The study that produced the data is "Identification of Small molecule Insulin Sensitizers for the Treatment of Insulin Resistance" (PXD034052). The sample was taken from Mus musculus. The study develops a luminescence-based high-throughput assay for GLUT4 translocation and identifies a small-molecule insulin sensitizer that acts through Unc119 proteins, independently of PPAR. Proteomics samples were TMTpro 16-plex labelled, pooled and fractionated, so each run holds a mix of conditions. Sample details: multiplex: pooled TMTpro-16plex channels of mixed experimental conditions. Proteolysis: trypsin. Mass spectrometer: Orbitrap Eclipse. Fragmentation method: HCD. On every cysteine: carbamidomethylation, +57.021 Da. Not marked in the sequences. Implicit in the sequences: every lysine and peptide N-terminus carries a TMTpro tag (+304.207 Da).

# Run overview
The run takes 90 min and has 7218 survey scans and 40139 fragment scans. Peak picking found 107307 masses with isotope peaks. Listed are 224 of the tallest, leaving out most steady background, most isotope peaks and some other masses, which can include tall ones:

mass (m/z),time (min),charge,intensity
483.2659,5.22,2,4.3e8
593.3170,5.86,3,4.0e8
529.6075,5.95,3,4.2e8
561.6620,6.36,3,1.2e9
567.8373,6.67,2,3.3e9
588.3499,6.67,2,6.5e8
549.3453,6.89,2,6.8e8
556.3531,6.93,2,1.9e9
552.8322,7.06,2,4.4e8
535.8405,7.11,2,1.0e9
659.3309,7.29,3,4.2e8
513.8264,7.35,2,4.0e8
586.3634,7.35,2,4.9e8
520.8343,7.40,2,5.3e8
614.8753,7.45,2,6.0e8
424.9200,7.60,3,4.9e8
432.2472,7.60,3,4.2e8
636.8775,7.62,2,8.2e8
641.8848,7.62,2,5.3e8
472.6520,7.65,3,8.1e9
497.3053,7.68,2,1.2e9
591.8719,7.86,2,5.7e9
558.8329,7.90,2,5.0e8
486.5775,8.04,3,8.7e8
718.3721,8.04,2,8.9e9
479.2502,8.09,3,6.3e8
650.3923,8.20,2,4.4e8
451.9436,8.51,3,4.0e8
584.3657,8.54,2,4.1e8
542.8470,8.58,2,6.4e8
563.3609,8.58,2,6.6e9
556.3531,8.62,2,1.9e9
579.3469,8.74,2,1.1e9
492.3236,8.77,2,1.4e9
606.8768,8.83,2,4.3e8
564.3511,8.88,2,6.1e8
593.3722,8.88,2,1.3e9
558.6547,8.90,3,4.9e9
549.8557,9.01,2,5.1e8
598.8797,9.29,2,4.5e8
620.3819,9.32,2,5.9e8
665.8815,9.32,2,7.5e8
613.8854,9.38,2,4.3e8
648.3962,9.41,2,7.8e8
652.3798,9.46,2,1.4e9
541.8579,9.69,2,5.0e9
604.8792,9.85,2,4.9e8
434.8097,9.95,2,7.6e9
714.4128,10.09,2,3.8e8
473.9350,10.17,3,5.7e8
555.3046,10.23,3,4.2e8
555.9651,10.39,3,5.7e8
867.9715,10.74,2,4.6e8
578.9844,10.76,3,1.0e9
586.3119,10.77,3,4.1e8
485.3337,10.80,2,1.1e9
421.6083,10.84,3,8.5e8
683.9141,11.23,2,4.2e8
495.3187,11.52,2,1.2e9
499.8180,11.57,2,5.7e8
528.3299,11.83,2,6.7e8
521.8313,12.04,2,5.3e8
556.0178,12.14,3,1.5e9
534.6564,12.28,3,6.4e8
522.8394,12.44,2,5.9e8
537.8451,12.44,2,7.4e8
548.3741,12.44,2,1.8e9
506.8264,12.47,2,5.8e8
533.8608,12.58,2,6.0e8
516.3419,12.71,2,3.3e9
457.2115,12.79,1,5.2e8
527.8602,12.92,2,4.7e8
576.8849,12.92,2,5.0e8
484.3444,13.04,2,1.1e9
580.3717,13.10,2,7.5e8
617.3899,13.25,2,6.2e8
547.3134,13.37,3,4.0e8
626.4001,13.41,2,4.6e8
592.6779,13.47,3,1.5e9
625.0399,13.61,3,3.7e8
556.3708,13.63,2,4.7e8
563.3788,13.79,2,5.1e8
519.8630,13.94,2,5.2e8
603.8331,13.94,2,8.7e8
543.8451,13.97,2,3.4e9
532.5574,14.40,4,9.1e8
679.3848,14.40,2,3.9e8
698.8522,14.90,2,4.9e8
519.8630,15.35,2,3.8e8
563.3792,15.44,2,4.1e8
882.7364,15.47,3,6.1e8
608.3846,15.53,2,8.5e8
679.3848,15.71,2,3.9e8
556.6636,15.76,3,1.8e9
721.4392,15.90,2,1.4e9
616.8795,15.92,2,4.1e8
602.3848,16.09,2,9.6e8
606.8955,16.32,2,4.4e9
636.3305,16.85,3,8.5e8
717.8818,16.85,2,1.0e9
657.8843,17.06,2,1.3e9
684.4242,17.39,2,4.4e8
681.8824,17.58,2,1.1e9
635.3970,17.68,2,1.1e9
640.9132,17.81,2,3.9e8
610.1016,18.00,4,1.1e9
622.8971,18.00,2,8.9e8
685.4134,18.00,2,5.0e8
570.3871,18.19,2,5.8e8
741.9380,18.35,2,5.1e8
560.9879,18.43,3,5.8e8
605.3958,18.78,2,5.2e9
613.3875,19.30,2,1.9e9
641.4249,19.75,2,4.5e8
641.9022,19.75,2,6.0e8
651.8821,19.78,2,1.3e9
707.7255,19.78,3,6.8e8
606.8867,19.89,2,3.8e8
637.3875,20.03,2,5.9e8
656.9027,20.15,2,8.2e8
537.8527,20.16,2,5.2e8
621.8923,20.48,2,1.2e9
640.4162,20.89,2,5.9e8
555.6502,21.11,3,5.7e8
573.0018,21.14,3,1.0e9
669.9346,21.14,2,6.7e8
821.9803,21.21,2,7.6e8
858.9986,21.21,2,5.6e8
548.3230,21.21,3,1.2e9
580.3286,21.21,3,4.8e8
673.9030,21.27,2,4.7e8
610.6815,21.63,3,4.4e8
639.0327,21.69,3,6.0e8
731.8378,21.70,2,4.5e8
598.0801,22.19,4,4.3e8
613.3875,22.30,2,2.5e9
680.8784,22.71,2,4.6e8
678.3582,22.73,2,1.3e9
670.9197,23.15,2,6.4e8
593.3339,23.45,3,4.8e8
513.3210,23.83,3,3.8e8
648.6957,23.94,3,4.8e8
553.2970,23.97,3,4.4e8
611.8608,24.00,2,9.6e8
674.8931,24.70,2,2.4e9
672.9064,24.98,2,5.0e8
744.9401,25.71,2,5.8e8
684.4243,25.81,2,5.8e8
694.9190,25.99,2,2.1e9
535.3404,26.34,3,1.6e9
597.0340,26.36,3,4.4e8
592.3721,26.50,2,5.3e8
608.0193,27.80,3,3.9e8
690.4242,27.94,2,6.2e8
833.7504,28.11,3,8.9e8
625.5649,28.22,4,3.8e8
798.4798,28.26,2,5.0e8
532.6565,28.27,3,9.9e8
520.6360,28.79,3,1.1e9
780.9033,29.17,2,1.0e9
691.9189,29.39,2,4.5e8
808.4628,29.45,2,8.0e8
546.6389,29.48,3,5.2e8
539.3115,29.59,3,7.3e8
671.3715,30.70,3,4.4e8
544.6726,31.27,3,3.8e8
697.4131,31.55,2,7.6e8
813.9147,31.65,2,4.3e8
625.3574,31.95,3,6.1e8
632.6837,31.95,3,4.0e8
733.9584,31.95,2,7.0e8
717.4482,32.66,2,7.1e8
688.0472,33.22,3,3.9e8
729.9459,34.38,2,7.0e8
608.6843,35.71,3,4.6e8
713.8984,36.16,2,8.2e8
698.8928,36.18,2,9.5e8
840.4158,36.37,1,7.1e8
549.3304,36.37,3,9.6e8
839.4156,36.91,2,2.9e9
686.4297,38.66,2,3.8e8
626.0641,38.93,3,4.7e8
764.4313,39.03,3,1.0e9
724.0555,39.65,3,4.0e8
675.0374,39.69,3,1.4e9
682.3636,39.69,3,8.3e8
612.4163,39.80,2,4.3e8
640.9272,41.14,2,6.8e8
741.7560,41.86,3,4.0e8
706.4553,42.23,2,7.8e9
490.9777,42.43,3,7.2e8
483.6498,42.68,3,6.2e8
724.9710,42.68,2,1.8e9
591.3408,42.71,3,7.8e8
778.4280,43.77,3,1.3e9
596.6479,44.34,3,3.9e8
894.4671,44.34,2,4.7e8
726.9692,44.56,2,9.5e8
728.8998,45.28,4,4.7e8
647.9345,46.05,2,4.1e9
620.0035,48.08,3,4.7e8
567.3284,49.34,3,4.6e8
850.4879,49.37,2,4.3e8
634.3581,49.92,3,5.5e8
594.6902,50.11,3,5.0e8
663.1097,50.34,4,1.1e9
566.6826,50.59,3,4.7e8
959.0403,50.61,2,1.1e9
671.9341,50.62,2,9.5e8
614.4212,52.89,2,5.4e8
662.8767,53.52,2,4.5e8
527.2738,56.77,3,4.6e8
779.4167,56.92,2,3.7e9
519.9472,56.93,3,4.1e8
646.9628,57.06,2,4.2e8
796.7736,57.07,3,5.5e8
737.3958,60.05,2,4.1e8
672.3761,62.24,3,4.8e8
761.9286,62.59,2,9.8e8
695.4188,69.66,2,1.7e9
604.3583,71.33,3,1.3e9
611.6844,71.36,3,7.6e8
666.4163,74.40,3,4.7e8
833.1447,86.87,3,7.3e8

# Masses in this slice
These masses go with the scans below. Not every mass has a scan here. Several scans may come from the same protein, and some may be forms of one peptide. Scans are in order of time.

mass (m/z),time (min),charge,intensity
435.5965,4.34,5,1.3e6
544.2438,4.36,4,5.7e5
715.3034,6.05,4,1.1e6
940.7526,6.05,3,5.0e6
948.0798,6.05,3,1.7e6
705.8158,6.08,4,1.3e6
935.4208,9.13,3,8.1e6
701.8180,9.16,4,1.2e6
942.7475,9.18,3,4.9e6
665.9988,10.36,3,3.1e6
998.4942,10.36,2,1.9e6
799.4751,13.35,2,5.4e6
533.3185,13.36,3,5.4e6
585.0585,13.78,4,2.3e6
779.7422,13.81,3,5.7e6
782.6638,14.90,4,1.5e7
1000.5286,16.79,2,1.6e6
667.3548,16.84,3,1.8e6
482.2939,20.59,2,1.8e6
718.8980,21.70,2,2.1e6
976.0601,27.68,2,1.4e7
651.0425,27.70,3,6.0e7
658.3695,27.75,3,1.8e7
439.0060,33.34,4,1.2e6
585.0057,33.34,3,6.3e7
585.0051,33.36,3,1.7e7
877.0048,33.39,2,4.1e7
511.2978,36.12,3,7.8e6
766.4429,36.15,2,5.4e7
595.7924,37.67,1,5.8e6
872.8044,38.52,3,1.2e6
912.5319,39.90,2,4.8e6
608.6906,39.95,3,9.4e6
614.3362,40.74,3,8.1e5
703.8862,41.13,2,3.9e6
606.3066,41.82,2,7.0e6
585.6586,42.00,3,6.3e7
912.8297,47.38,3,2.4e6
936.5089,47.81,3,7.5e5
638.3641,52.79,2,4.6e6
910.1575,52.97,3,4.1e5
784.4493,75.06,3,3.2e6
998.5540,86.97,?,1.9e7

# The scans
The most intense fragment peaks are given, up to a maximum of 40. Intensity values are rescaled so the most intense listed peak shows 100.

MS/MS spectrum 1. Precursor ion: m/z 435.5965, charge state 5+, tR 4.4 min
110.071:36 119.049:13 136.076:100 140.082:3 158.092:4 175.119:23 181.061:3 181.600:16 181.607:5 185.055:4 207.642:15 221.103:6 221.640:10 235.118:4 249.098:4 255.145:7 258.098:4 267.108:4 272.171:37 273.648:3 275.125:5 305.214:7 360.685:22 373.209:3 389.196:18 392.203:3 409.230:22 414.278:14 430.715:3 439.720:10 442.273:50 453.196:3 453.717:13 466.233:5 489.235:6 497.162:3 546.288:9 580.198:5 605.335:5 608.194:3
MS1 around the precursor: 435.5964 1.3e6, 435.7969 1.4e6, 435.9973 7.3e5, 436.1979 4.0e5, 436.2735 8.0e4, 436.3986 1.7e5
Matched peaks: {"imm. H": 110.071, "imm. Y": 136.076, "y1-NH3": 158.092, "y1": 175.119, "b1++": 221.640, "internal HP": 235.118, "internal EH-H2O": 249.098, "y2-NH3": 255.145, "internal EH": 267.108, "y2": 272.171, "y4++": 273.648, "internal HH": 275.125, "cleaved tag": 305.214, "b3++": 360.685, "b4++": 389.196, "y3-NH3": 392.203, "y3": 409.230, "a1": 414.278, "b1": 442.273, "y7++": 453.196, "b5++": 453.717, "b6++": 489.235, "internal DDEH": 497.162, "y4": 546.288, "b2": 605.335}
Proposed peptide: HYN[Deamidated]GEAYEDDEHHPR - 98%
From: DnaJ homolog subfamily A member 1 (Dnaja1, P63037)

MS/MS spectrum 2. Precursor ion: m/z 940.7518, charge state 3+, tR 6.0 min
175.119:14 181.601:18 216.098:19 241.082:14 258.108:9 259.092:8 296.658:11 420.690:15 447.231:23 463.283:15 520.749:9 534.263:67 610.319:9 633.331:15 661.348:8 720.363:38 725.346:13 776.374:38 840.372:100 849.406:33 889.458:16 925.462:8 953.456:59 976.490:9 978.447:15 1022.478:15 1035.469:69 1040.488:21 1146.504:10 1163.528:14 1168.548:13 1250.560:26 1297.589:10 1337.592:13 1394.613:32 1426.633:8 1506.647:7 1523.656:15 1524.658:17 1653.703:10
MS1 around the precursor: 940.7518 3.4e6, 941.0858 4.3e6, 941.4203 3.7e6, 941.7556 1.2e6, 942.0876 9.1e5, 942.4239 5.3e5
Matched peaks: {"y1": 175.119, "internal SQ": 216.098, "internal EE-H2O": 241.082, "internal QE": 258.108, "internal EE": 259.092, "y4": 447.231, "b2": 463.283, "y5": 534.263, "b3": 610.319, "y6": 633.331, "b4-CH4SO": 661.348, "y7": 720.363, "b4": 725.346, "b5-CH4SO": 776.374, "b5": 840.372, "y8": 849.406, "b6-CH4SO": 889.458, "a6": 925.462, "b6": 953.456, "b7-CH4SO": 976.490, "y9": 978.447, "b7-H2O": 1022.478, "y10": 1035.469, "b7": 1040.488, "y11-NH3": 1146.504, "y11": 1163.528, "b8": 1168.548, "y12": 1250.560, "b9": 1297.589, "y13": 1337.592, "y14": 1394.613, "b10": 1426.633, "y15": 1523.656, "y15 13C": 1524.658}
Proposed peptide: GTM[Oxidation]DDISQEEGSSQGEESVSGSQR - 99%
From: Structural maintenance of chromosomes protein 1A (Smc1a, Q9CU62)

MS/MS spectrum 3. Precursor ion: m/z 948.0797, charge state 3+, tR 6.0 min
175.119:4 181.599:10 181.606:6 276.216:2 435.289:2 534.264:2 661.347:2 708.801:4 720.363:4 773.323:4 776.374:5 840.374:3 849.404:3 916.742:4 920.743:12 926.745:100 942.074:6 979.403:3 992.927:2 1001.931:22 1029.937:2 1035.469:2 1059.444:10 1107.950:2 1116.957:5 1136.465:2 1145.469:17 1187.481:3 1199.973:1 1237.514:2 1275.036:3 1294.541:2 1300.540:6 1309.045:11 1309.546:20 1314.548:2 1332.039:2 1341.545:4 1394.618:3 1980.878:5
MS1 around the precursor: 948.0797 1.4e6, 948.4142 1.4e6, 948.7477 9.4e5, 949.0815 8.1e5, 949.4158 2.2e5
Matched peaks: {"y1": 175.119, "a2": 435.289, "y5": 534.264, "b4-CH4SO": 661.347, "y7": 720.363, "y15++": 773.323, "b5-CH4SO": 776.374, "b5": 840.374, "y8": 849.404, "parent-CH4SO+++": 926.745, "parent-H2O+++": 942.074, "y19-H2O++": 992.927, "y19++": 1001.931, "y10": 1035.469, "y20++": 1059.444, "y21-H2O++": 1107.950, "y21++": 1116.957, "y14": 1394.618}
Proposed peptide: GTM[Oxidation]DDISQEEGSSQGEESVSGSQR with a sodium ion in place of a proton (+21.982 Da) (unlocalised) - 40%; something else - 60%
From: Structural maintenance of chromosomes protein 1A (Smc1a, Q9CU62), if the peptide is right

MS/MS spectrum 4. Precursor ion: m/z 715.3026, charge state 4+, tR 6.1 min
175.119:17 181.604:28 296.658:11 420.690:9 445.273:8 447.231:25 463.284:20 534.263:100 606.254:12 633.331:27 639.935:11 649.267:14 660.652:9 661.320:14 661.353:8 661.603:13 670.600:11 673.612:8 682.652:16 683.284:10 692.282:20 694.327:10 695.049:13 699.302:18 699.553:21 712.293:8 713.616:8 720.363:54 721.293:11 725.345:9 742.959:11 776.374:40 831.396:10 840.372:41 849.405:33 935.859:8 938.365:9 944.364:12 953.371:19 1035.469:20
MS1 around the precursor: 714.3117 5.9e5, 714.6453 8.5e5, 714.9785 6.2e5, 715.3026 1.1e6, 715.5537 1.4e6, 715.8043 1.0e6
Matched peaks: {"y1": 175.119, "b2-H2O": 445.273, "y4": 447.231, "b2": 463.284, "y5": 534.263, "y6": 633.331, "parent-CH4SO++++": 699.302, "parent-CH4SO++++ 13C": 699.553, "y7": 720.363, "b4": 725.345, "b5-CH4SO": 776.374, "y8-H2O": 831.396, "b5": 840.372, "y8": 849.405, "y18-H2O++": 944.364, "y18++": 953.371, "y10": 1035.469}
Proposed peptide: GTM[Oxidation]DDISQEEGSSQGEESVSGSQR + a calcium ion in place of two protons (+37.947 Da) (site open) - 40%; something else - 60%
From: Structural maintenance of chromosomes protein 1A (Smc1a, Q9CU62), if the peptide is right

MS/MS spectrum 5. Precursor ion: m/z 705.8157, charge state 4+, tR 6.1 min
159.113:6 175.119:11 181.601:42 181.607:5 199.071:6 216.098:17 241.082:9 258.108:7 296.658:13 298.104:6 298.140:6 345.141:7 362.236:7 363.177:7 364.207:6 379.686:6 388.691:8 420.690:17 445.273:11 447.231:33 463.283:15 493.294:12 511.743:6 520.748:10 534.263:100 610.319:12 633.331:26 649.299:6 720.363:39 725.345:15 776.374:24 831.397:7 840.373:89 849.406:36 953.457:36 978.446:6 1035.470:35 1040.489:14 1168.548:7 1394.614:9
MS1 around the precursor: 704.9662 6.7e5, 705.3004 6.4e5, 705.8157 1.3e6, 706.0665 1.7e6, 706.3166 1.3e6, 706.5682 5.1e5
The same neutral mass as scan 2, at another charge and at about the same time. Shared peaks include that scan's y4, y5, y6, y7, y8, y9, y10 and y14.
Matched peaks: {"y1": 175.119, "internal SQ": 216.098, "internal QE": 258.108, "internal SQE": 345.141, "b1": 362.236, "b2-H2O": 445.273, "y4": 447.231, "b2": 463.283, "y5": 534.263, "b3": 610.319, "y6": 633.331, "y7": 720.363, "b4": 725.345, "b5-CH4SO": 776.374, "y8-H2O": 831.397, "b5": 840.373, "y8": 849.406, "b6": 953.457, "y9": 978.446, "y10": 1035.470, "b7": 1040.489, "b8": 1168.548, "y14": 1394.614}
Proposed peptide: GTM[Oxidation]DDISQEEGSSQGEESVSGSQR - 99%
From: Structural maintenance of chromosomes protein 1A (Smc1a, Q9CU62)

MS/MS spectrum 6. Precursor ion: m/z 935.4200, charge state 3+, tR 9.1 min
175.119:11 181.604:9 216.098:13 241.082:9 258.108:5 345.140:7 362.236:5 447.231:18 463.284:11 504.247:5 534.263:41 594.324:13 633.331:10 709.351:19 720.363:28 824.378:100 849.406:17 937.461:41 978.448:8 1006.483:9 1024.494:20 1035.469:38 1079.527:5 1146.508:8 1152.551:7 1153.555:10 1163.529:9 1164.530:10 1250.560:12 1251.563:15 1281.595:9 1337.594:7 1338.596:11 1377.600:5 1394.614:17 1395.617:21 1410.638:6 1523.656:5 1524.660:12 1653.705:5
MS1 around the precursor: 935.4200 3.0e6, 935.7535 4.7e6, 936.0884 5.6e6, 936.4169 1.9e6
Relative to scan 2, the neutral mass is about 16.00 Da lighter. Recurring here: scan 2's y8, y9, y10, y11, y12, y13, y14 and y15. Shifted by that mass: that scan's b3 to 594.324, b4 to 709.351, b5 to 824.378, b6 to 937.461, b7 to 1024.494.
Matched peaks: {"y1": 175.119, "internal SQ": 216.098, "internal QE": 258.108, "internal SQE": 345.140, "b1": 362.236, "y4": 447.231, "b2": 463.284, "y5": 534.263, "b3": 594.324, "y6": 633.331, "b4": 709.351, "y7": 720.363, "b5": 824.378, "y8": 849.406, "b6": 937.461, "y9": 978.448, "b7-H2O": 1006.483, "b7": 1024.494, "y10": 1035.469, "y11-NH3": 1146.508, "b8": 1152.551, "y11": 1163.529, "y11 13C": 1164.530, "y12": 1250.560, "y12 13C": 1251.563, "b9": 1281.595, "y13": 1337.594, "y13 13C": 1338.596, "y14": 1394.614, "y14 13C": 1395.617, "b10": 1410.638, "y15": 1523.656}
Proposed peptide: GTMDDISQEEGSSQGEESVSGSQR - 99%
From: Structural maintenance of chromosomes protein 1A (Smc1a, Q9CU62)

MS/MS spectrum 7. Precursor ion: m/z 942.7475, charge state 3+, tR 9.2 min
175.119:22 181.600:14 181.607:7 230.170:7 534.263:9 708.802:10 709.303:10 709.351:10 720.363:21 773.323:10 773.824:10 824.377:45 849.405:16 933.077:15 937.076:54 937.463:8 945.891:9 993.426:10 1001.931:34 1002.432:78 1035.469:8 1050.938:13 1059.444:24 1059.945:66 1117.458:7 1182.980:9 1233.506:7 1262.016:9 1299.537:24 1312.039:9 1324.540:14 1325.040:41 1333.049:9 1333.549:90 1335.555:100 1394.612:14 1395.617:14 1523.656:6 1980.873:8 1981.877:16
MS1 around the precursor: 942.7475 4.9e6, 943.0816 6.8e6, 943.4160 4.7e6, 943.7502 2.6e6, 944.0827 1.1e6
Matched peaks: {"y1": 175.119, "y5": 534.263, "b4": 709.351, "y7": 720.363, "y15++": 773.323, "y15++ 13C": 773.824, "b5": 824.377, "y8": 849.405, "parent-NH3+++": 937.076, "b6": 937.463, "y19-NH3++": 993.426, "y19++": 1001.931, "y19++ 13C": 1002.432, "y10": 1035.469, "y20-NH3++": 1050.938, "y20++": 1059.444, "y14": 1394.612, "y14 13C": 1395.617}
Proposed peptide: GTMDDISQEEGSSQGEESVSGSQR, carrying a sodium ion in place of a proton (+21.982 Da) at an undetermined site - 40%; something else - 60%
From: Structural maintenance of chromosomes protein 1A (Smc1a, Q9CU62), if the peptide is right

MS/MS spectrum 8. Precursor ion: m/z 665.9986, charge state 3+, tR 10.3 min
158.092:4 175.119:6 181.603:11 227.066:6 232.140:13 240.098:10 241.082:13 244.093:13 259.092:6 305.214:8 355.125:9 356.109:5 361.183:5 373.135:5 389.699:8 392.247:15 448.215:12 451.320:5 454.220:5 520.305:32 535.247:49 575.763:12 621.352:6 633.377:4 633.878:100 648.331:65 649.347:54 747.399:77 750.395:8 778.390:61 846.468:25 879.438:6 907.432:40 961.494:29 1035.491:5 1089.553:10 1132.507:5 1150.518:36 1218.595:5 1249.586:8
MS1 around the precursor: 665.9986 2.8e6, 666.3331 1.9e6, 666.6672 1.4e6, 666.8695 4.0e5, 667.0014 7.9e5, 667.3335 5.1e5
Matched peaks: {"y1-NH3": 158.092, "y1": 175.119, "y2": 232.140, "internal EE-H2O": 241.082, "internal QD": 244.093, "internal EE": 259.092, "cleaved tag": 305.214, "internal EQD-H2O": 355.125, "y3": 361.183, "internal EQD": 373.135, "b1": 392.247, "y4": 448.215, "b2": 520.305, "y5": 535.247, "a3": 621.352, "y6": 648.331, "b3": 649.347, "y7": 747.399, "a4": 750.395, "b4": 778.390, "y8": 846.468, "a5": 879.438, "b5": 907.432, "y9": 961.494, "b6": 1035.491, "y10": 1089.553, "b7-H2O": 1132.507, "b7": 1150.518, "y11": 1218.595, "b8": 1249.586}
Proposed peptide: SQEEEQDVVLSSEGR - 99%
From: G patch domain-containing protein 8 (Gpatch8, A2A6A1)

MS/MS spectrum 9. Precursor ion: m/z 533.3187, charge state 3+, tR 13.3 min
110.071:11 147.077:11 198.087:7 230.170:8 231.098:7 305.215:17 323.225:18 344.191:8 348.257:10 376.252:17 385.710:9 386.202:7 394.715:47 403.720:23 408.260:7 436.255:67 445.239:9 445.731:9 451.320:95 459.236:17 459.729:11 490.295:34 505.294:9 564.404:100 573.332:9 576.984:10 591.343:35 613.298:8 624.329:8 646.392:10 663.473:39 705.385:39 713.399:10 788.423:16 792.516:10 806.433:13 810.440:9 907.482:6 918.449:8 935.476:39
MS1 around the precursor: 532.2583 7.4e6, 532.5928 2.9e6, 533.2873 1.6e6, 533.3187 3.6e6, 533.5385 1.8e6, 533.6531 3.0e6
Matched peaks: {"internal TE": 231.098, "cleaved tag": 305.215, "a1": 348.257, "b1": 376.252, "y1": 451.320, "b2": 490.295, "y2": 564.404, "b3-H2O": 573.332, "b3": 591.343, "y3": 663.473, "b4": 705.385, "b5-H2O": 788.423, "y4": 792.516, "b5": 806.433, "a6": 907.482, "b6-NH3": 918.449, "b6": 935.476}
Proposed peptide: ANTNTEVLK - 99%
From: Charged multivesicular body protein 4b (Chmp4b, Q9D8B3)

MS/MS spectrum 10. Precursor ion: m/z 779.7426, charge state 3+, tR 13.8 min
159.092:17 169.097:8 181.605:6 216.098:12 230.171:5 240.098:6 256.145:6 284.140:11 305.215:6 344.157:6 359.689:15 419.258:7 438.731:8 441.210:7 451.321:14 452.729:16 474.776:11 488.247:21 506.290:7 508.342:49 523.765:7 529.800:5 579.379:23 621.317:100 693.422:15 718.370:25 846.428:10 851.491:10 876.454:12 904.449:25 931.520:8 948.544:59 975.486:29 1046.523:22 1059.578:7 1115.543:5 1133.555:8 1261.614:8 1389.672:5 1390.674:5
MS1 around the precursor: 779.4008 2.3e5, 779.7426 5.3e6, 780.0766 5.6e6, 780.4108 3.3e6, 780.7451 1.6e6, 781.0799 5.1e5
Matched peaks: {"imm. W": 159.092, "internal PA": 169.097, "internal SQ": 216.098, "internal PW-CO": 256.145, "internal PW": 284.140, "cleaved tag": 305.215, "internal SQQ": 344.157, "b1": 419.258, "internal SQQP": 441.210, "y1": 451.321, "y7++": 474.776, "b2": 506.290, "y2": 508.342, "y8-H2O++": 529.800, "y3": 579.379, "b3": 621.317, "y4": 693.422, "b4": 718.370, "y6": 851.491, "a5": 876.454, "b5": 904.449, "y7-NH3": 931.520, "y7": 948.544, "b6": 975.486, "b7": 1046.523, "y8-NH3": 1059.578, "b8-H2O": 1115.543, "b8": 1133.555, "b9": 1261.614, "b10": 1389.672, "b10 13C": 1390.674}
Proposed peptide: NSDPWAASQQPASNAGK - 99%
From: Epsin-2 (Epn2, Q8CHU3)

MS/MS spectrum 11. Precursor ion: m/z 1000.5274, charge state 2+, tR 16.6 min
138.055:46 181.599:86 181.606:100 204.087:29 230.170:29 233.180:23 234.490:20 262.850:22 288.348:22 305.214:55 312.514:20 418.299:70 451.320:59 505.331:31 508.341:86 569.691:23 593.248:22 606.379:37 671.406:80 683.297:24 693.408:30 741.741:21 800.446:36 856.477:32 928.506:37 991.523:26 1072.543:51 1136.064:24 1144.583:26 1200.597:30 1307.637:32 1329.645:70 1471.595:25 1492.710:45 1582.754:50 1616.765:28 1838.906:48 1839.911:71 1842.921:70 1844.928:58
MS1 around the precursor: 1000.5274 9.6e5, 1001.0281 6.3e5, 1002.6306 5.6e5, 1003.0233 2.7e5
Matched peaks: {"cleaved tag": 305.214, "b1": 418.299, "y1": 451.320, "b2": 505.331, "y2": 508.341, "b3": 606.379, "y3": 671.406, "b4": 693.408, "y4": 800.446, "b5": 856.477, "y5": 928.506, "parent-H2O++": 991.523, "b7": 1072.543, "y7": 1144.583, "b8": 1200.597, "y8": 1307.637, "b9": 1329.645, "b10": 1492.710, "y11": 1582.754}
Proposed peptide: LSTSYSEQEYGK - 99%
From: Epsin-2 (Epn2, Q8CHU3)

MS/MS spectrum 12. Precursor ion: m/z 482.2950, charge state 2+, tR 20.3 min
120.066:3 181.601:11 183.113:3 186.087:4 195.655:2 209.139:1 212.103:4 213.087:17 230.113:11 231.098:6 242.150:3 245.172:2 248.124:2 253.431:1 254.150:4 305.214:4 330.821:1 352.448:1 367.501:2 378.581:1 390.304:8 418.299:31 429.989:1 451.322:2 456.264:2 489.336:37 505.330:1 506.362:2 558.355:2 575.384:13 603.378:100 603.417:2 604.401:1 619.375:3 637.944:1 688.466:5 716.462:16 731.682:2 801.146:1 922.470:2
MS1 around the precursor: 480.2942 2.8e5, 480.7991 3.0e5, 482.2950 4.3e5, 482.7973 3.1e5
Matched peaks: -
Proposed peptide: no reliable match

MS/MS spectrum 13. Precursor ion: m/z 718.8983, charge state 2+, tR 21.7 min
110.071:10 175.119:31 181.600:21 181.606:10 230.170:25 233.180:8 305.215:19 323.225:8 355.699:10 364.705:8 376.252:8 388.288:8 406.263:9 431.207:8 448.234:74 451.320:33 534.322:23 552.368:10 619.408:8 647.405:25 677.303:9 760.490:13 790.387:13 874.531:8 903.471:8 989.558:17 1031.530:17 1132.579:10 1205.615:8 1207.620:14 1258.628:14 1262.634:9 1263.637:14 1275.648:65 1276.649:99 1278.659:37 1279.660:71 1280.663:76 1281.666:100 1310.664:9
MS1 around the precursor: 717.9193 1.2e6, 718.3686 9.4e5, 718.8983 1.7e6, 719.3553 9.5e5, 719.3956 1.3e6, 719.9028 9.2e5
Matched peaks: {"y1": 175.119, "cleaved tag": 305.215, "b1": 406.263, "y3-NH3": 431.207, "y3": 448.234, "b2": 534.322, "a3": 619.408, "b3": 647.405, "y5": 677.303, "b4": 760.490, "y6": 790.387, "b5": 874.531, "y7": 903.471, "b6": 989.558, "y8": 1031.530}
Proposed peptide: TQILNDCLR - 99%
From: Dedicator of cytokinesis protein 9 (Dock9, Q8BIK4)

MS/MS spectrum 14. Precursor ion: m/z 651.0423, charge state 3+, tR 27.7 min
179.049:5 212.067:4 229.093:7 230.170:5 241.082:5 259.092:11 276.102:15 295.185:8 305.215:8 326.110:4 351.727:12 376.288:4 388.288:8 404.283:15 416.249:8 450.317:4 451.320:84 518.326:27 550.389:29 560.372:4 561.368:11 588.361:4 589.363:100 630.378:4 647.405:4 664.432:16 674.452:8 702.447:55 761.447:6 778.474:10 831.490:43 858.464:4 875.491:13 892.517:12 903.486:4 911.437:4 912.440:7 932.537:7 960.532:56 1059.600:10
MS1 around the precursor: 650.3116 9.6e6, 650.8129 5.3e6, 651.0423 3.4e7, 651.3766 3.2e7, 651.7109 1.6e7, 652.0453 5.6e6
Matched peaks: {"internal NN": 229.093, "internal EE-H2O": 241.082, "internal EE": 259.092, "cleaved tag": 305.215, "a1": 376.288, "b1": 404.283, "y1": 451.320, "b2": 518.326, "y2": 550.389, "a3": 561.368, "b3": 589.363, "y3-NH3": 647.405, "y3": 664.432, "a4": 674.452, "b4": 702.447, "y4-NH3": 761.447, "y4": 778.474, "b5": 831.490, "y5-NH3": 875.491, "y5": 892.517, "a6": 932.537, "b6": 960.532, "b7": 1059.600}
Proposed peptide: VNAIEEVNNNVK - 99%
From: ADP-ribosylation factor-binding protein GGA1 (Gga1, Q8R0H9)

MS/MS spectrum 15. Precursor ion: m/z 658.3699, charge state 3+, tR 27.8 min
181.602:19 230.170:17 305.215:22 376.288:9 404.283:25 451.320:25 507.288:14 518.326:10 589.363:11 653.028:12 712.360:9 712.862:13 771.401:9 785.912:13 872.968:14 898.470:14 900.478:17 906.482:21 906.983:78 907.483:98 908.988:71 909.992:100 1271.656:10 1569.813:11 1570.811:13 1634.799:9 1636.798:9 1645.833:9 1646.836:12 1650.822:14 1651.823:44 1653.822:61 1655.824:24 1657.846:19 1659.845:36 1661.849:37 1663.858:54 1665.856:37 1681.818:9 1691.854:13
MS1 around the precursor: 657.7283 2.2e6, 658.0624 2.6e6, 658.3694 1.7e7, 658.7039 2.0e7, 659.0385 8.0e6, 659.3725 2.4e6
Matched peaks: {"cleaved tag": 305.215, "a1": 376.288, "b1": 404.283, "y1": 451.320, "b2": 518.326, "b3": 589.363, "y8": 1271.656, "y11": 1569.813, "y11 13C": 1570.811}
Proposed peptide: VNAIEEVNNNVK plus a sodium ion in place of a proton (+21.982 Da), site not determined - 40%; something else - 60%
From: ADP-ribosylation factor-binding protein GGA1 (Gga1, Q8R0H9), if the peptide is right

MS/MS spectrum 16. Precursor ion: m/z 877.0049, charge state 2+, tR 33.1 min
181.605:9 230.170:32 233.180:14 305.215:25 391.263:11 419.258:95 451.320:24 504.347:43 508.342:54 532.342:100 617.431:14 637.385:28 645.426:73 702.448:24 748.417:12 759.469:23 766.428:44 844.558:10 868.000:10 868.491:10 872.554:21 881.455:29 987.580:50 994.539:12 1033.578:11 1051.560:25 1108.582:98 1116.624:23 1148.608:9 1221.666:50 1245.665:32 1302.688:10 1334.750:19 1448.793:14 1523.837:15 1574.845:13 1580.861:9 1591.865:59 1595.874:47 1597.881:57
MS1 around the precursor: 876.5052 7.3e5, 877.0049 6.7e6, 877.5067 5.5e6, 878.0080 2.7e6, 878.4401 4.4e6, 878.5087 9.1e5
Matched peaks: {"cleaved tag": 305.215, "a1": 391.263, "b1": 419.258, "y1": 451.320, "a2": 504.347, "y2": 508.342, "b2": 532.342, "a3": 617.431, "y3": 637.385, "b3": 645.426, "b4": 702.448, "y4-H2O": 748.417, "b5": 759.469, "y4": 766.428, "a6": 844.558, "parent-H2O++": 868.000, "parent-NH3++": 868.491, "b6": 872.554, "y5": 881.455, "b7": 987.580, "y6": 994.539, "y7": 1051.560, "y8": 1108.582, "b8": 1116.624, "y9": 1221.666, "b9": 1245.665, "b10": 1302.688, "y10": 1334.750}
Proposed peptide: NIIGGLDEEGK - 99%
From: Proteasome subunit beta type-1 (Psmb1, O09061)

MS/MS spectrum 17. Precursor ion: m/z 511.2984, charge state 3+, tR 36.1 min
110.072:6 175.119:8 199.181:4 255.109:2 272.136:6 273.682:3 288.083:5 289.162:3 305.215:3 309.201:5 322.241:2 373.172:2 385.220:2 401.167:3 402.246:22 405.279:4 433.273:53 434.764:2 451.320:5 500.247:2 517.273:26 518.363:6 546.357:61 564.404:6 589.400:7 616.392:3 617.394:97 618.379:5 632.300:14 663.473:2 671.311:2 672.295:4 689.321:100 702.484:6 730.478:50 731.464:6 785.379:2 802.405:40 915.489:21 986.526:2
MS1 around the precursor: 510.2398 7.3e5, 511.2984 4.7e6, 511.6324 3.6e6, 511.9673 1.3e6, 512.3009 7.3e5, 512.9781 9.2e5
Matched peaks: {"y1": 175.119, "y2-NH3": 272.136, "internal GDD": 288.083, "y2": 289.162, "cleaved tag": 305.215, "y3-NH3": 385.220, "internal IGDD": 401.167, "y3": 402.246, "a1": 405.279, "b1": 433.273, "y4-NH3": 500.247, "y4": 517.273, "a2": 518.363, "b2": 546.357, "a3": 589.400, "b3": 617.394, "y5": 632.300, "y6-H2O": 671.311, "y6-NH3": 672.295, "y6": 689.321, "a4": 702.484, "b4": 730.478, "y7-NH3": 785.379, "y7": 802.405, "y8": 915.489, "y9": 986.526}
Proposed peptide: QLALIGDDINR - 99%
From: Bcl-2 homologous antagonist/killer (Bak1, O08734)

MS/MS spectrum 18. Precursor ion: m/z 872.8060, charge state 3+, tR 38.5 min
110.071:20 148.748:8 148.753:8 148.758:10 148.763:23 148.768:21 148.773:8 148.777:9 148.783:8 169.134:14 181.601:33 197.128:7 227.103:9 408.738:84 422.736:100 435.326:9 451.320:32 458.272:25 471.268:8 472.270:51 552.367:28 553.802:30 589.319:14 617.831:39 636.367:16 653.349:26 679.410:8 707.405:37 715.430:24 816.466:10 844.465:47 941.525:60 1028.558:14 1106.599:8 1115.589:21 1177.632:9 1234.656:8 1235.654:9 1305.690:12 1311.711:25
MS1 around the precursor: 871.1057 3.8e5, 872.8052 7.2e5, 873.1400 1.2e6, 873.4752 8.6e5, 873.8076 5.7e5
Matched peaks: {"imm. H": 110.071, "internal PV-CO": 169.134, "internal PV": 197.128, "internal PE": 227.103, "b4++": 422.736, "y1": 451.320, "y5++": 471.268, "b5++": 472.270, "y2": 552.367, "b6++": 553.802, "b7++": 589.319, "b8++": 617.831, "b2": 636.367, "b9++": 653.349, "a3": 679.410, "b3": 707.405, "y3": 715.430, "a4": 816.466, "b4": 844.465, "y5": 941.525, "y6": 1028.558, "b6": 1106.599, "y7": 1115.589, "b7": 1177.632, "b8": 1234.656, "b8 13C": 1235.654, "b9": 1305.690, "y9": 1311.711}
Proposed peptide: LW[Dioxidation]AHVYAGAPVSSPEYTK - 90%
From: Ubiquitin-conjugating enzyme E2 K (Ube2k, P61087)

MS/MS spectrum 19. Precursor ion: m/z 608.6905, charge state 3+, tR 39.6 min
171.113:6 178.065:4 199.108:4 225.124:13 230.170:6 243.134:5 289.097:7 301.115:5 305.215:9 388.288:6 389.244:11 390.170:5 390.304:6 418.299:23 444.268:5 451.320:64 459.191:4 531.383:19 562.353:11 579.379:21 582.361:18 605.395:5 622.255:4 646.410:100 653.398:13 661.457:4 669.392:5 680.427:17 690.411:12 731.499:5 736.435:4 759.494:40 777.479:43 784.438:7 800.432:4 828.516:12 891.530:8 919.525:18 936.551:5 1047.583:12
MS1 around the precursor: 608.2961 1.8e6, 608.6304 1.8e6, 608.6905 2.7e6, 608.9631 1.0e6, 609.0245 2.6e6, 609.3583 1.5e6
Matched peaks: {"internal PT-CO": 171.113, "internal PT": 199.108, "internal CQ": 289.097, "cleaved tag": 305.215, "y4++": 389.244, "a1": 390.304, "b1": 418.299, "y5-H2O++": 444.268, "y1": 451.320, "b2": 531.383, "y2-NH3": 562.353, "y2": 579.379, "b3": 646.410, "y3": 680.427, "a4": 731.499, "b4": 759.494, "y4": 777.479, "a5": 891.530, "b5": 919.525, "b6": 1047.583}
Proposed peptide: LIDLCQPTQK - 99%
From: Structural maintenance of chromosomes protein 1A (Smc1a, Q9CU62)

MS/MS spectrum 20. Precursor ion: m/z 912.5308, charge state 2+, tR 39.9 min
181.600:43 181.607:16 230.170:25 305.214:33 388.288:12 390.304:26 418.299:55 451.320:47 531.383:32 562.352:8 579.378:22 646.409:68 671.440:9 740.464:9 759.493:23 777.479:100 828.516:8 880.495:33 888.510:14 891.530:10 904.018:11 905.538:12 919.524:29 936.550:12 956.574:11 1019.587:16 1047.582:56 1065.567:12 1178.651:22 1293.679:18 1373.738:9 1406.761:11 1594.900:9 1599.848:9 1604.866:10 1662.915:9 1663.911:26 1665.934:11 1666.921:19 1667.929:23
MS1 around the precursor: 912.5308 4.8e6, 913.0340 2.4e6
Same neutral mass as scan 19, in a different charge state and at about the same time. Recurring here: scan 19's b2, b3, b4, b5, b6, y1, y2 and y4.
Matched peaks: {"cleaved tag": 305.214, "a1": 390.304, "b1": 418.299, "y1": 451.320, "b2": 531.383, "y2-NH3": 562.352, "y2": 579.378, "b3": 646.409, "b4": 759.493, "y4": 777.479, "y5-NH3": 888.510, "a5": 891.530, "parent-NH3++": 904.018, "y5": 905.538, "b5": 919.524, "a6": 1019.587, "b6": 1047.582, "y6": 1065.567, "y7": 1178.651, "y8": 1293.679, "b9": 1373.738, "y9": 1406.761}
Proposed peptide: LIDLCQPTQK - 99%
From: Structural maintenance of chromosomes protein 1A (Smc1a, Q9CU62)

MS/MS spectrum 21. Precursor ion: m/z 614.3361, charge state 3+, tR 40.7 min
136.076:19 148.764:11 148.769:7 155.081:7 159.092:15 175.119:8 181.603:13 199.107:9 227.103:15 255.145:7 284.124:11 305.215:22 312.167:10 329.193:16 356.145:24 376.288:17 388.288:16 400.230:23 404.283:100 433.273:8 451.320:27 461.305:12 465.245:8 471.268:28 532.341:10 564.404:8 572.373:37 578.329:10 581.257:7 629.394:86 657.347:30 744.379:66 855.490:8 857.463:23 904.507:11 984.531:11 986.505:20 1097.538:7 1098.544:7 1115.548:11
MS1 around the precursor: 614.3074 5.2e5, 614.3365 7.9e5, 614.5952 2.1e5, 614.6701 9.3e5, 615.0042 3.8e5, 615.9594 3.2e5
Matched peaks: {"internal GP": 155.081, "imm. W": 159.092, "y1": 175.119, "internal PE-CO": 199.107, "internal PE": 227.103, "y2-NH3": 255.145, "internal GPE": 284.124, "cleaved tag": 305.215, "y3-NH3": 312.167, "y3": 329.193, "internal PEE": 356.145, "a1": 376.288, "y4": 400.230, "b1": 404.283, "y5": 471.268, "b3": 572.373, "internal PAGPEE": 581.257, "b4": 629.394, "y6": 657.347, "y7": 744.379, "b6": 855.490, "y8": 857.463, "b7": 984.531, "y9": 986.505, "y10-H2O": 1097.538, "y10-H2O 13C": 1098.544, "y10": 1115.548}
Proposed peptide: VPAGPEELSWAAGPR - 99%
From: ATP-binding cassette sub-family B member 6 (Abcb6, Q9DC29)

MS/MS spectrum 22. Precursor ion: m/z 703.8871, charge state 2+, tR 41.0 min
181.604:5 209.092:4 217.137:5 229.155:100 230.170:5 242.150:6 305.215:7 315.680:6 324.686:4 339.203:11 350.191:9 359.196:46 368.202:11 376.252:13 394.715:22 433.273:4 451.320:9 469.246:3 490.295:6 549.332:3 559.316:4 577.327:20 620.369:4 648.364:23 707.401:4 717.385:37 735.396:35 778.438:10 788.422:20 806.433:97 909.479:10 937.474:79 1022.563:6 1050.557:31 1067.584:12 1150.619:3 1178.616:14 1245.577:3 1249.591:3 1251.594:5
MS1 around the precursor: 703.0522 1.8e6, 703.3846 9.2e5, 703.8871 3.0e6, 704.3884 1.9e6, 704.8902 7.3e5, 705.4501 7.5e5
Matched peaks: {"y2": 229.155, "internal LQ": 242.150, "cleaved tag": 305.215, "y3-H2O": 339.203, "b1": 376.252, "b2": 433.273, "b3": 490.295, "a4": 549.332, "b4-H2O": 559.316, "b4": 577.327, "a5": 620.369, "b5": 648.364, "a6": 707.401, "b6-H2O": 717.385, "b6": 735.396, "a7": 778.438, "b7-H2O": 788.422, "b7": 806.433, "a8": 909.479, "b8": 937.474, "a9": 1022.563, "b9": 1050.557, "a10": 1150.619, "b10": 1178.616}
Proposed peptide: AGGSASAMLQPL - 99%
From: Proteasome subunit beta type-1 (Psmb1, O09061)

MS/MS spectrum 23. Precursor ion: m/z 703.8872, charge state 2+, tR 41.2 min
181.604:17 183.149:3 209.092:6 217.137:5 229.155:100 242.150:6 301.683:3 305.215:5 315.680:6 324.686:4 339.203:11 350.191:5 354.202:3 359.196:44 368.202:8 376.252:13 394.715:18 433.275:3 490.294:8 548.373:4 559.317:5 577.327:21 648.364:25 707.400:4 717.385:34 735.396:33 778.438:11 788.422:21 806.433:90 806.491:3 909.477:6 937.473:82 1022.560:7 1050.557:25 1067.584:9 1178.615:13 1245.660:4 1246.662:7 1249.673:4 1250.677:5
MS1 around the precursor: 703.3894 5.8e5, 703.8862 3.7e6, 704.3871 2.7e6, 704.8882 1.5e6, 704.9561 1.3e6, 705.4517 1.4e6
Same precursor as scan 22 and at about the same time. Recurring here: scan 22's b4, b5, b6, b7, b8, b9, b10 and y2.
Matched peaks: {"y2": 229.155, "internal LQ": 242.150, "cleaved tag": 305.215, "y3-H2O": 339.203, "b1": 376.252, "b2": 433.275, "b3": 490.294, "b4-H2O": 559.317, "b4": 577.327, "b5": 648.364, "a6": 707.400, "b6-H2O": 717.385, "b6": 735.396, "a7": 778.438, "b7-H2O": 788.422, "b7": 806.433, "a8": 909.477, "b8": 937.473, "a9": 1022.560, "b9": 1050.557, "b10": 1178.615}
Proposed peptide: AGGSASAMLQPL - 99%
From: Proteasome subunit beta type-1 (Psmb1, O09061)

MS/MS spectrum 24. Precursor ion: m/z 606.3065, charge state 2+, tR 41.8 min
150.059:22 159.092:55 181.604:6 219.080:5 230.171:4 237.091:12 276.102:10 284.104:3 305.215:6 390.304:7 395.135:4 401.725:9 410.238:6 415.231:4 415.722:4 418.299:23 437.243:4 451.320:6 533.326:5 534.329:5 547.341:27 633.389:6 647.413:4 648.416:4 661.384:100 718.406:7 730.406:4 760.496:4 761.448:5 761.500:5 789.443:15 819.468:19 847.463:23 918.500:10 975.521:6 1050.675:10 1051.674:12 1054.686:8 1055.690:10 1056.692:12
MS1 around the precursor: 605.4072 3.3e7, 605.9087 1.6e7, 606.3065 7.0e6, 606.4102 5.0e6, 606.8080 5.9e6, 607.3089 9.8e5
Matched peaks: {"y1": 150.059, "imm. W": 159.092, "y2-H2O": 219.080, "y2": 237.091, "y3-H2O": 276.102, "cleaved tag": 305.215, "a1": 390.304, "b1": 418.299, "b2": 547.341, "a3": 633.389, "b3": 661.384, "a4": 819.468, "b4": 847.463, "b5": 918.500, "b6": 975.521}
Proposed peptide: LENWAGSM - 99%
From: Charged multivesicular body protein 4b (Chmp4b, Q9D8B3)

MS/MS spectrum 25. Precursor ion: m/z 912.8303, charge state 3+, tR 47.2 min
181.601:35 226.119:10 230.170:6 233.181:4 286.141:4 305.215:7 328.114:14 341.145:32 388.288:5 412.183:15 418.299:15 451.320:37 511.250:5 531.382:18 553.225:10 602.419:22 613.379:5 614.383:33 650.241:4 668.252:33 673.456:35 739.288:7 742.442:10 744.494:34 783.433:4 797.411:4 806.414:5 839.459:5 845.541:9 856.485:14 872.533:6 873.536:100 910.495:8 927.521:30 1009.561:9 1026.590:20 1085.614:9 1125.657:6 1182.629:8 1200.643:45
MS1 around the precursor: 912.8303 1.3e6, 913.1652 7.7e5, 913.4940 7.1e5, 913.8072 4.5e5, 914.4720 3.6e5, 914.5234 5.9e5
Matched peaks: {"internal PQ": 226.119, "internal DAV": 286.141, "cleaved tag": 305.215, "internal PDD": 328.114, "internal DPQ": 341.145, "internal PQDA": 412.183, "b1": 418.299, "y1": 451.320, "internal PQDAV": 511.250, "b2": 531.382, "internal PDDPQ": 553.225, "b3": 602.419, "y2": 614.383, "internal PDDPQD": 668.252, "b4": 673.456, "y3": 742.442, "b5": 744.494, "y4-NH3": 839.459, "a6": 845.541, "y4": 856.485, "b6": 873.536, "y5-NH3": 910.495, "y5": 927.521, "y6-NH3": 1009.561, "y6": 1026.590, "b8": 1085.614, "y7": 1125.657, "b9-H2O": 1182.629, "b9": 1200.643}
Proposed peptide: LLAAAEPDDPQDAVVANQYK - 99%
From: Ubiquitin-conjugating enzyme E2 K (Ube2k, P61087)

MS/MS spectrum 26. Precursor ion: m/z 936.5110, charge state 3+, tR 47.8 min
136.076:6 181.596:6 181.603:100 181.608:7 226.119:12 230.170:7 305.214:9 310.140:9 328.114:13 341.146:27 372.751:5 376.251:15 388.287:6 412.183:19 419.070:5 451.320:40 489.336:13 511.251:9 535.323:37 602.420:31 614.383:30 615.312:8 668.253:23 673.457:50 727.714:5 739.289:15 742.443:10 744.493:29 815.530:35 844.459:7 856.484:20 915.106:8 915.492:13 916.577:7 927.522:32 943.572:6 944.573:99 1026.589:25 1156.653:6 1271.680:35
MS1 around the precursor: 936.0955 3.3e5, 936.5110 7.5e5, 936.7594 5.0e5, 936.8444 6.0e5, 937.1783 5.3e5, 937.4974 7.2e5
Relative to scan 25, the neutral mass is about 71.04 Da heavier. The peaks in common include scan 25's y1, y2, y3, y4, y5 and y6. Moved by the same mass: scan 25's b1 to 489.336 (b2 here), b2 to 602.420 (b3 here), b3 to 673.457 (b4 here), b4 to 744.493 (b5 here), b5 to 815.530 (b6 here).
Matched peaks: {"imm. Y": 136.076, "internal PQ": 226.119, "cleaved tag": 305.214, "internal PDD": 328.114, "internal DPQ": 341.146, "b1": 376.251, "internal PQDA": 412.183, "y1": 451.320, "b2": 489.336, "internal PQDAV": 511.251, "b3": 602.420, "y2": 614.383, "internal PDDPQD": 668.253, "b4": 673.457, "y3": 742.443, "b5": 744.493, "b6": 815.530, "y4": 856.484, "a7": 916.577, "y5": 927.522, "b7": 944.573, "y6": 1026.589, "b9": 1156.653, "b10": 1271.680}
Proposed peptide: ALLAAAEPDDPQDAVVANQYK - 99%
From: Ubiquitin-conjugating enzyme E2 K (Ube2k, P61087)

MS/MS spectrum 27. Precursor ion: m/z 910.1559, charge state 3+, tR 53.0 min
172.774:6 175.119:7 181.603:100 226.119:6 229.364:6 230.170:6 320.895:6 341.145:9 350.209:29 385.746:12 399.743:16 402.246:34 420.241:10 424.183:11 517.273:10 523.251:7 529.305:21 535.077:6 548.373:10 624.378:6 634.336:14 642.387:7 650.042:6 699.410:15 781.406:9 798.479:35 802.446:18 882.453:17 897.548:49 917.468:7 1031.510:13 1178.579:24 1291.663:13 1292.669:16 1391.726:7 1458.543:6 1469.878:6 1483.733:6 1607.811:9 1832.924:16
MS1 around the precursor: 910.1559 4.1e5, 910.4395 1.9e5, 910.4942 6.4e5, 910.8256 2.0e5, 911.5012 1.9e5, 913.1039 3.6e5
Matched peaks: {"y1": 175.119, "internal PQ": 226.119, "internal PQD": 341.145, "b4++": 350.209, "b5++": 399.743, "y3": 402.246, "y4": 517.273, "b2": 529.305, "b3-H2O": 624.378, "b3": 642.387, "b4": 699.410, "b5": 798.479, "y7": 802.446, "b6": 897.548, "y8": 917.468, "y9": 1031.510, "y10": 1178.579, "y11": 1291.663, "y11 13C": 1292.669}
Proposed peptide: SHIGVVPQDTVLFNDTIAN[Deamidated]NIR - 98%
From: ATP-binding cassette sub-family B member 6 (Abcb6, Q9DC29)

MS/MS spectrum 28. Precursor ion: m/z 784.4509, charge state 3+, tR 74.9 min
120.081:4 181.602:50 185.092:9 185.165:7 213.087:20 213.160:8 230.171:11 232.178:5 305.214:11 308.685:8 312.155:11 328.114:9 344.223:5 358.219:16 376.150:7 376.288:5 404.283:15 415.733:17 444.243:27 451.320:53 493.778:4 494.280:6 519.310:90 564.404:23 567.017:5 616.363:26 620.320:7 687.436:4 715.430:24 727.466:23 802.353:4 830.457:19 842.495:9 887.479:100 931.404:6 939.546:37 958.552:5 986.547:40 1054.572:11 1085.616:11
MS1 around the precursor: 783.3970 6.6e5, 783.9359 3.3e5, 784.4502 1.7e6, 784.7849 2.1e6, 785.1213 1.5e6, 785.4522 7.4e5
Matched peaks: {"internal DP-CO": 185.092, "internal VL-CO": 185.165, "internal DP": 213.087, "internal VL": 213.160, "cleaved tag": 305.214, "internal DPV": 312.155, "internal DPD": 328.114, "internal PDY": 376.150, "a1": 376.288, "b1": 404.283, "y1": 451.320, "b2": 519.310, "y2": 564.404, "b3": 616.363, "a4": 687.436, "b4": 715.430, "y3": 727.466, "b5": 830.457, "y4": 842.495, "b6": 887.479, "y5": 939.546, "a7": 958.552, "b7": 986.547, "y6": 1054.572, "b8": 1085.616}
Proposed peptide: VDPVDGVVLVDPDYLK - 99%
From: Beta-arrestin-2 (Arrb2, Q91YI4)

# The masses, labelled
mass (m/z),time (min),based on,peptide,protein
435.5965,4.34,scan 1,HYN[Deamidated]GEAYEDDEHHPR,Dnaja1
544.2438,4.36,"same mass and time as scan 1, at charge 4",HYN[Deamidated]GEAYEDDEHHPR,Dnaja1
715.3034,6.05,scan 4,"GTM[Oxidation]DDISQEEGSSQGEESVSGSQR plus a calcium ion in place of two protons (+37.947 Da), site not determined (only a guess)","Smc1a, if the peptide is right"
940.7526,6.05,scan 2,GTM[Oxidation]DDISQEEGSSQGEESVSGSQR,Smc1a
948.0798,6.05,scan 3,"GTM[Oxidation]DDISQEEGSSQGEESVSGSQR plus a sodium ion in place of a proton (+21.982 Da), site not determined (only a guess)","Smc1a, if the peptide is right"
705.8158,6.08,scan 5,GTM[Oxidation]DDISQEEGSSQGEESVSGSQR,Smc1a
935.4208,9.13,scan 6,GTMDDISQEEGSSQGEESVSGSQR,Smc1a
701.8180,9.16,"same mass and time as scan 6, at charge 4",GTMDDISQEEGSSQGEESVSGSQR,Smc1a
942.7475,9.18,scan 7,"GTMDDISQEEGSSQGEESVSGSQR, carrying a sodium ion in place of a proton (+21.982 Da) at an undetermined site (only a guess)","Smc1a, if the peptide is right"
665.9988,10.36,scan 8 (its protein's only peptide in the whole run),SQEEEQDVVLSSEGR,Gpatch8 (rests on one peptide)
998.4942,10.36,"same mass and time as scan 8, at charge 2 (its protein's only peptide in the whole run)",SQEEEQDVVLSSEGR,Gpatch8 (rests on one peptide)
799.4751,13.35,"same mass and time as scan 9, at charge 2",ANTNTEVLK,Chmp4b
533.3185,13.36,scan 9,ANTNTEVLK,Chmp4b
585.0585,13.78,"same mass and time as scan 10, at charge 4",NSDPWAASQQPASNAGK,Epn2
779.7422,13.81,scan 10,NSDPWAASQQPASNAGK,Epn2
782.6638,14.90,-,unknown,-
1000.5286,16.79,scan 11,LSTSYSEQEYGK,Epn2
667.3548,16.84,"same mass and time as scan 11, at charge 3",LSTSYSEQEYGK,Epn2
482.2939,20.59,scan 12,unknown,-
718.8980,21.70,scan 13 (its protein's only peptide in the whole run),TQILNDCLR,Dock9 (rests on one peptide)
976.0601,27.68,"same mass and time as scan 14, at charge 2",VNAIEEVNNNVK,Gga1
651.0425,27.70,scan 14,VNAIEEVNNNVK,Gga1
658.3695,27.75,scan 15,VNAIEEVNNNVK + a sodium ion in place of a proton (+21.982 Da) (site open) (only a guess),"Gga1, if the peptide is right"
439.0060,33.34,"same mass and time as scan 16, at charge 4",NIIGGLDEEGK,Psmb1
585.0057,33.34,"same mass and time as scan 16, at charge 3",NIIGGLDEEGK,Psmb1
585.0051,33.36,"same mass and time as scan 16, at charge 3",NIIGGLDEEGK,Psmb1
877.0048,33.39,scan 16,NIIGGLDEEGK,Psmb1
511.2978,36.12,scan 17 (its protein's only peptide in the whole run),QLALIGDDINR,Bak1 (rests on one peptide)
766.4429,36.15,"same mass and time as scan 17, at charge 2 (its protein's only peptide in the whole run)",QLALIGDDINR,Bak1 (rests on one peptide)
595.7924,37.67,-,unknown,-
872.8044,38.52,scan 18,LW[Dioxidation]AHVYAGAPVSSPEYTK,Ube2k
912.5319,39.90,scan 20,LIDLCQPTQK,Smc1a
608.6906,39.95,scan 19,LIDLCQPTQK,Smc1a
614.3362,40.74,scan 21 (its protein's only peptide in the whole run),VPAGPEELSWAAGPR,Abcb6 (rests on one peptide)
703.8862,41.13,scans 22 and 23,AGGSASAMLQPL,Psmb1
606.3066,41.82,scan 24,LENWAGSM,Chmp4b
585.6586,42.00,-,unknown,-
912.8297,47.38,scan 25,LLAAAEPDDPQDAVVANQYK,Ube2k
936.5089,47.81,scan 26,ALLAAAEPDDPQDAVVANQYK,Ube2k
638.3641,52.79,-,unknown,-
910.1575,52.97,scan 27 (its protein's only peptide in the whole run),SHIGVVPQDTVLFNDTIAN[Deamidated]NIR,Abcb6 (rests on one peptide)
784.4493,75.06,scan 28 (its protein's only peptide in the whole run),VDPVDGVVLVDPDYLK,Arrb2 (rests on one peptide)
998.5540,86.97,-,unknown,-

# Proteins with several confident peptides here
- Scans 2, 5, 6, 19 and 20: 2 peptides of Structural maintenance of chromosomes protein 1A (Smc1a, Q9CU62). These scans cover residues 519-528 and 945-968 of its 1233 residues. Scans 3, 4 and 7 may belong here too.
- Scans 9 and 24: 2 peptides of Charged multivesicular body protein 4b (Chmp4b, Q9D8B3). These scans cover residues 99-107 and 217-224 of its 224 residues.
- Scans 10 and 11: 2 peptides of Epsin-2 (Epn2, Q8CHU3). These scans cover residues 177-188 and 368-384 of its 595 residues.
- Scans 16, 22 and 23: 2 peptides of Proteasome subunit beta type-1 (Psmb1, O09061). These scans cover residues 135-145 and 164-175 of its 240 residues.
- Scans 18, 25 and 26: 3 peptides of Ubiquitin-conjugating enzyme E2 K (Ube2k, P61087). These scans cover residues 115-135 and 147-164 of its 200 residues.
- Scans 21 and 27: 2 peptides of ATP-binding cassette sub-family B member 6 (Abcb6, Q9DC29). These scans cover residues 55-69 and 664-685 of its 842 residues.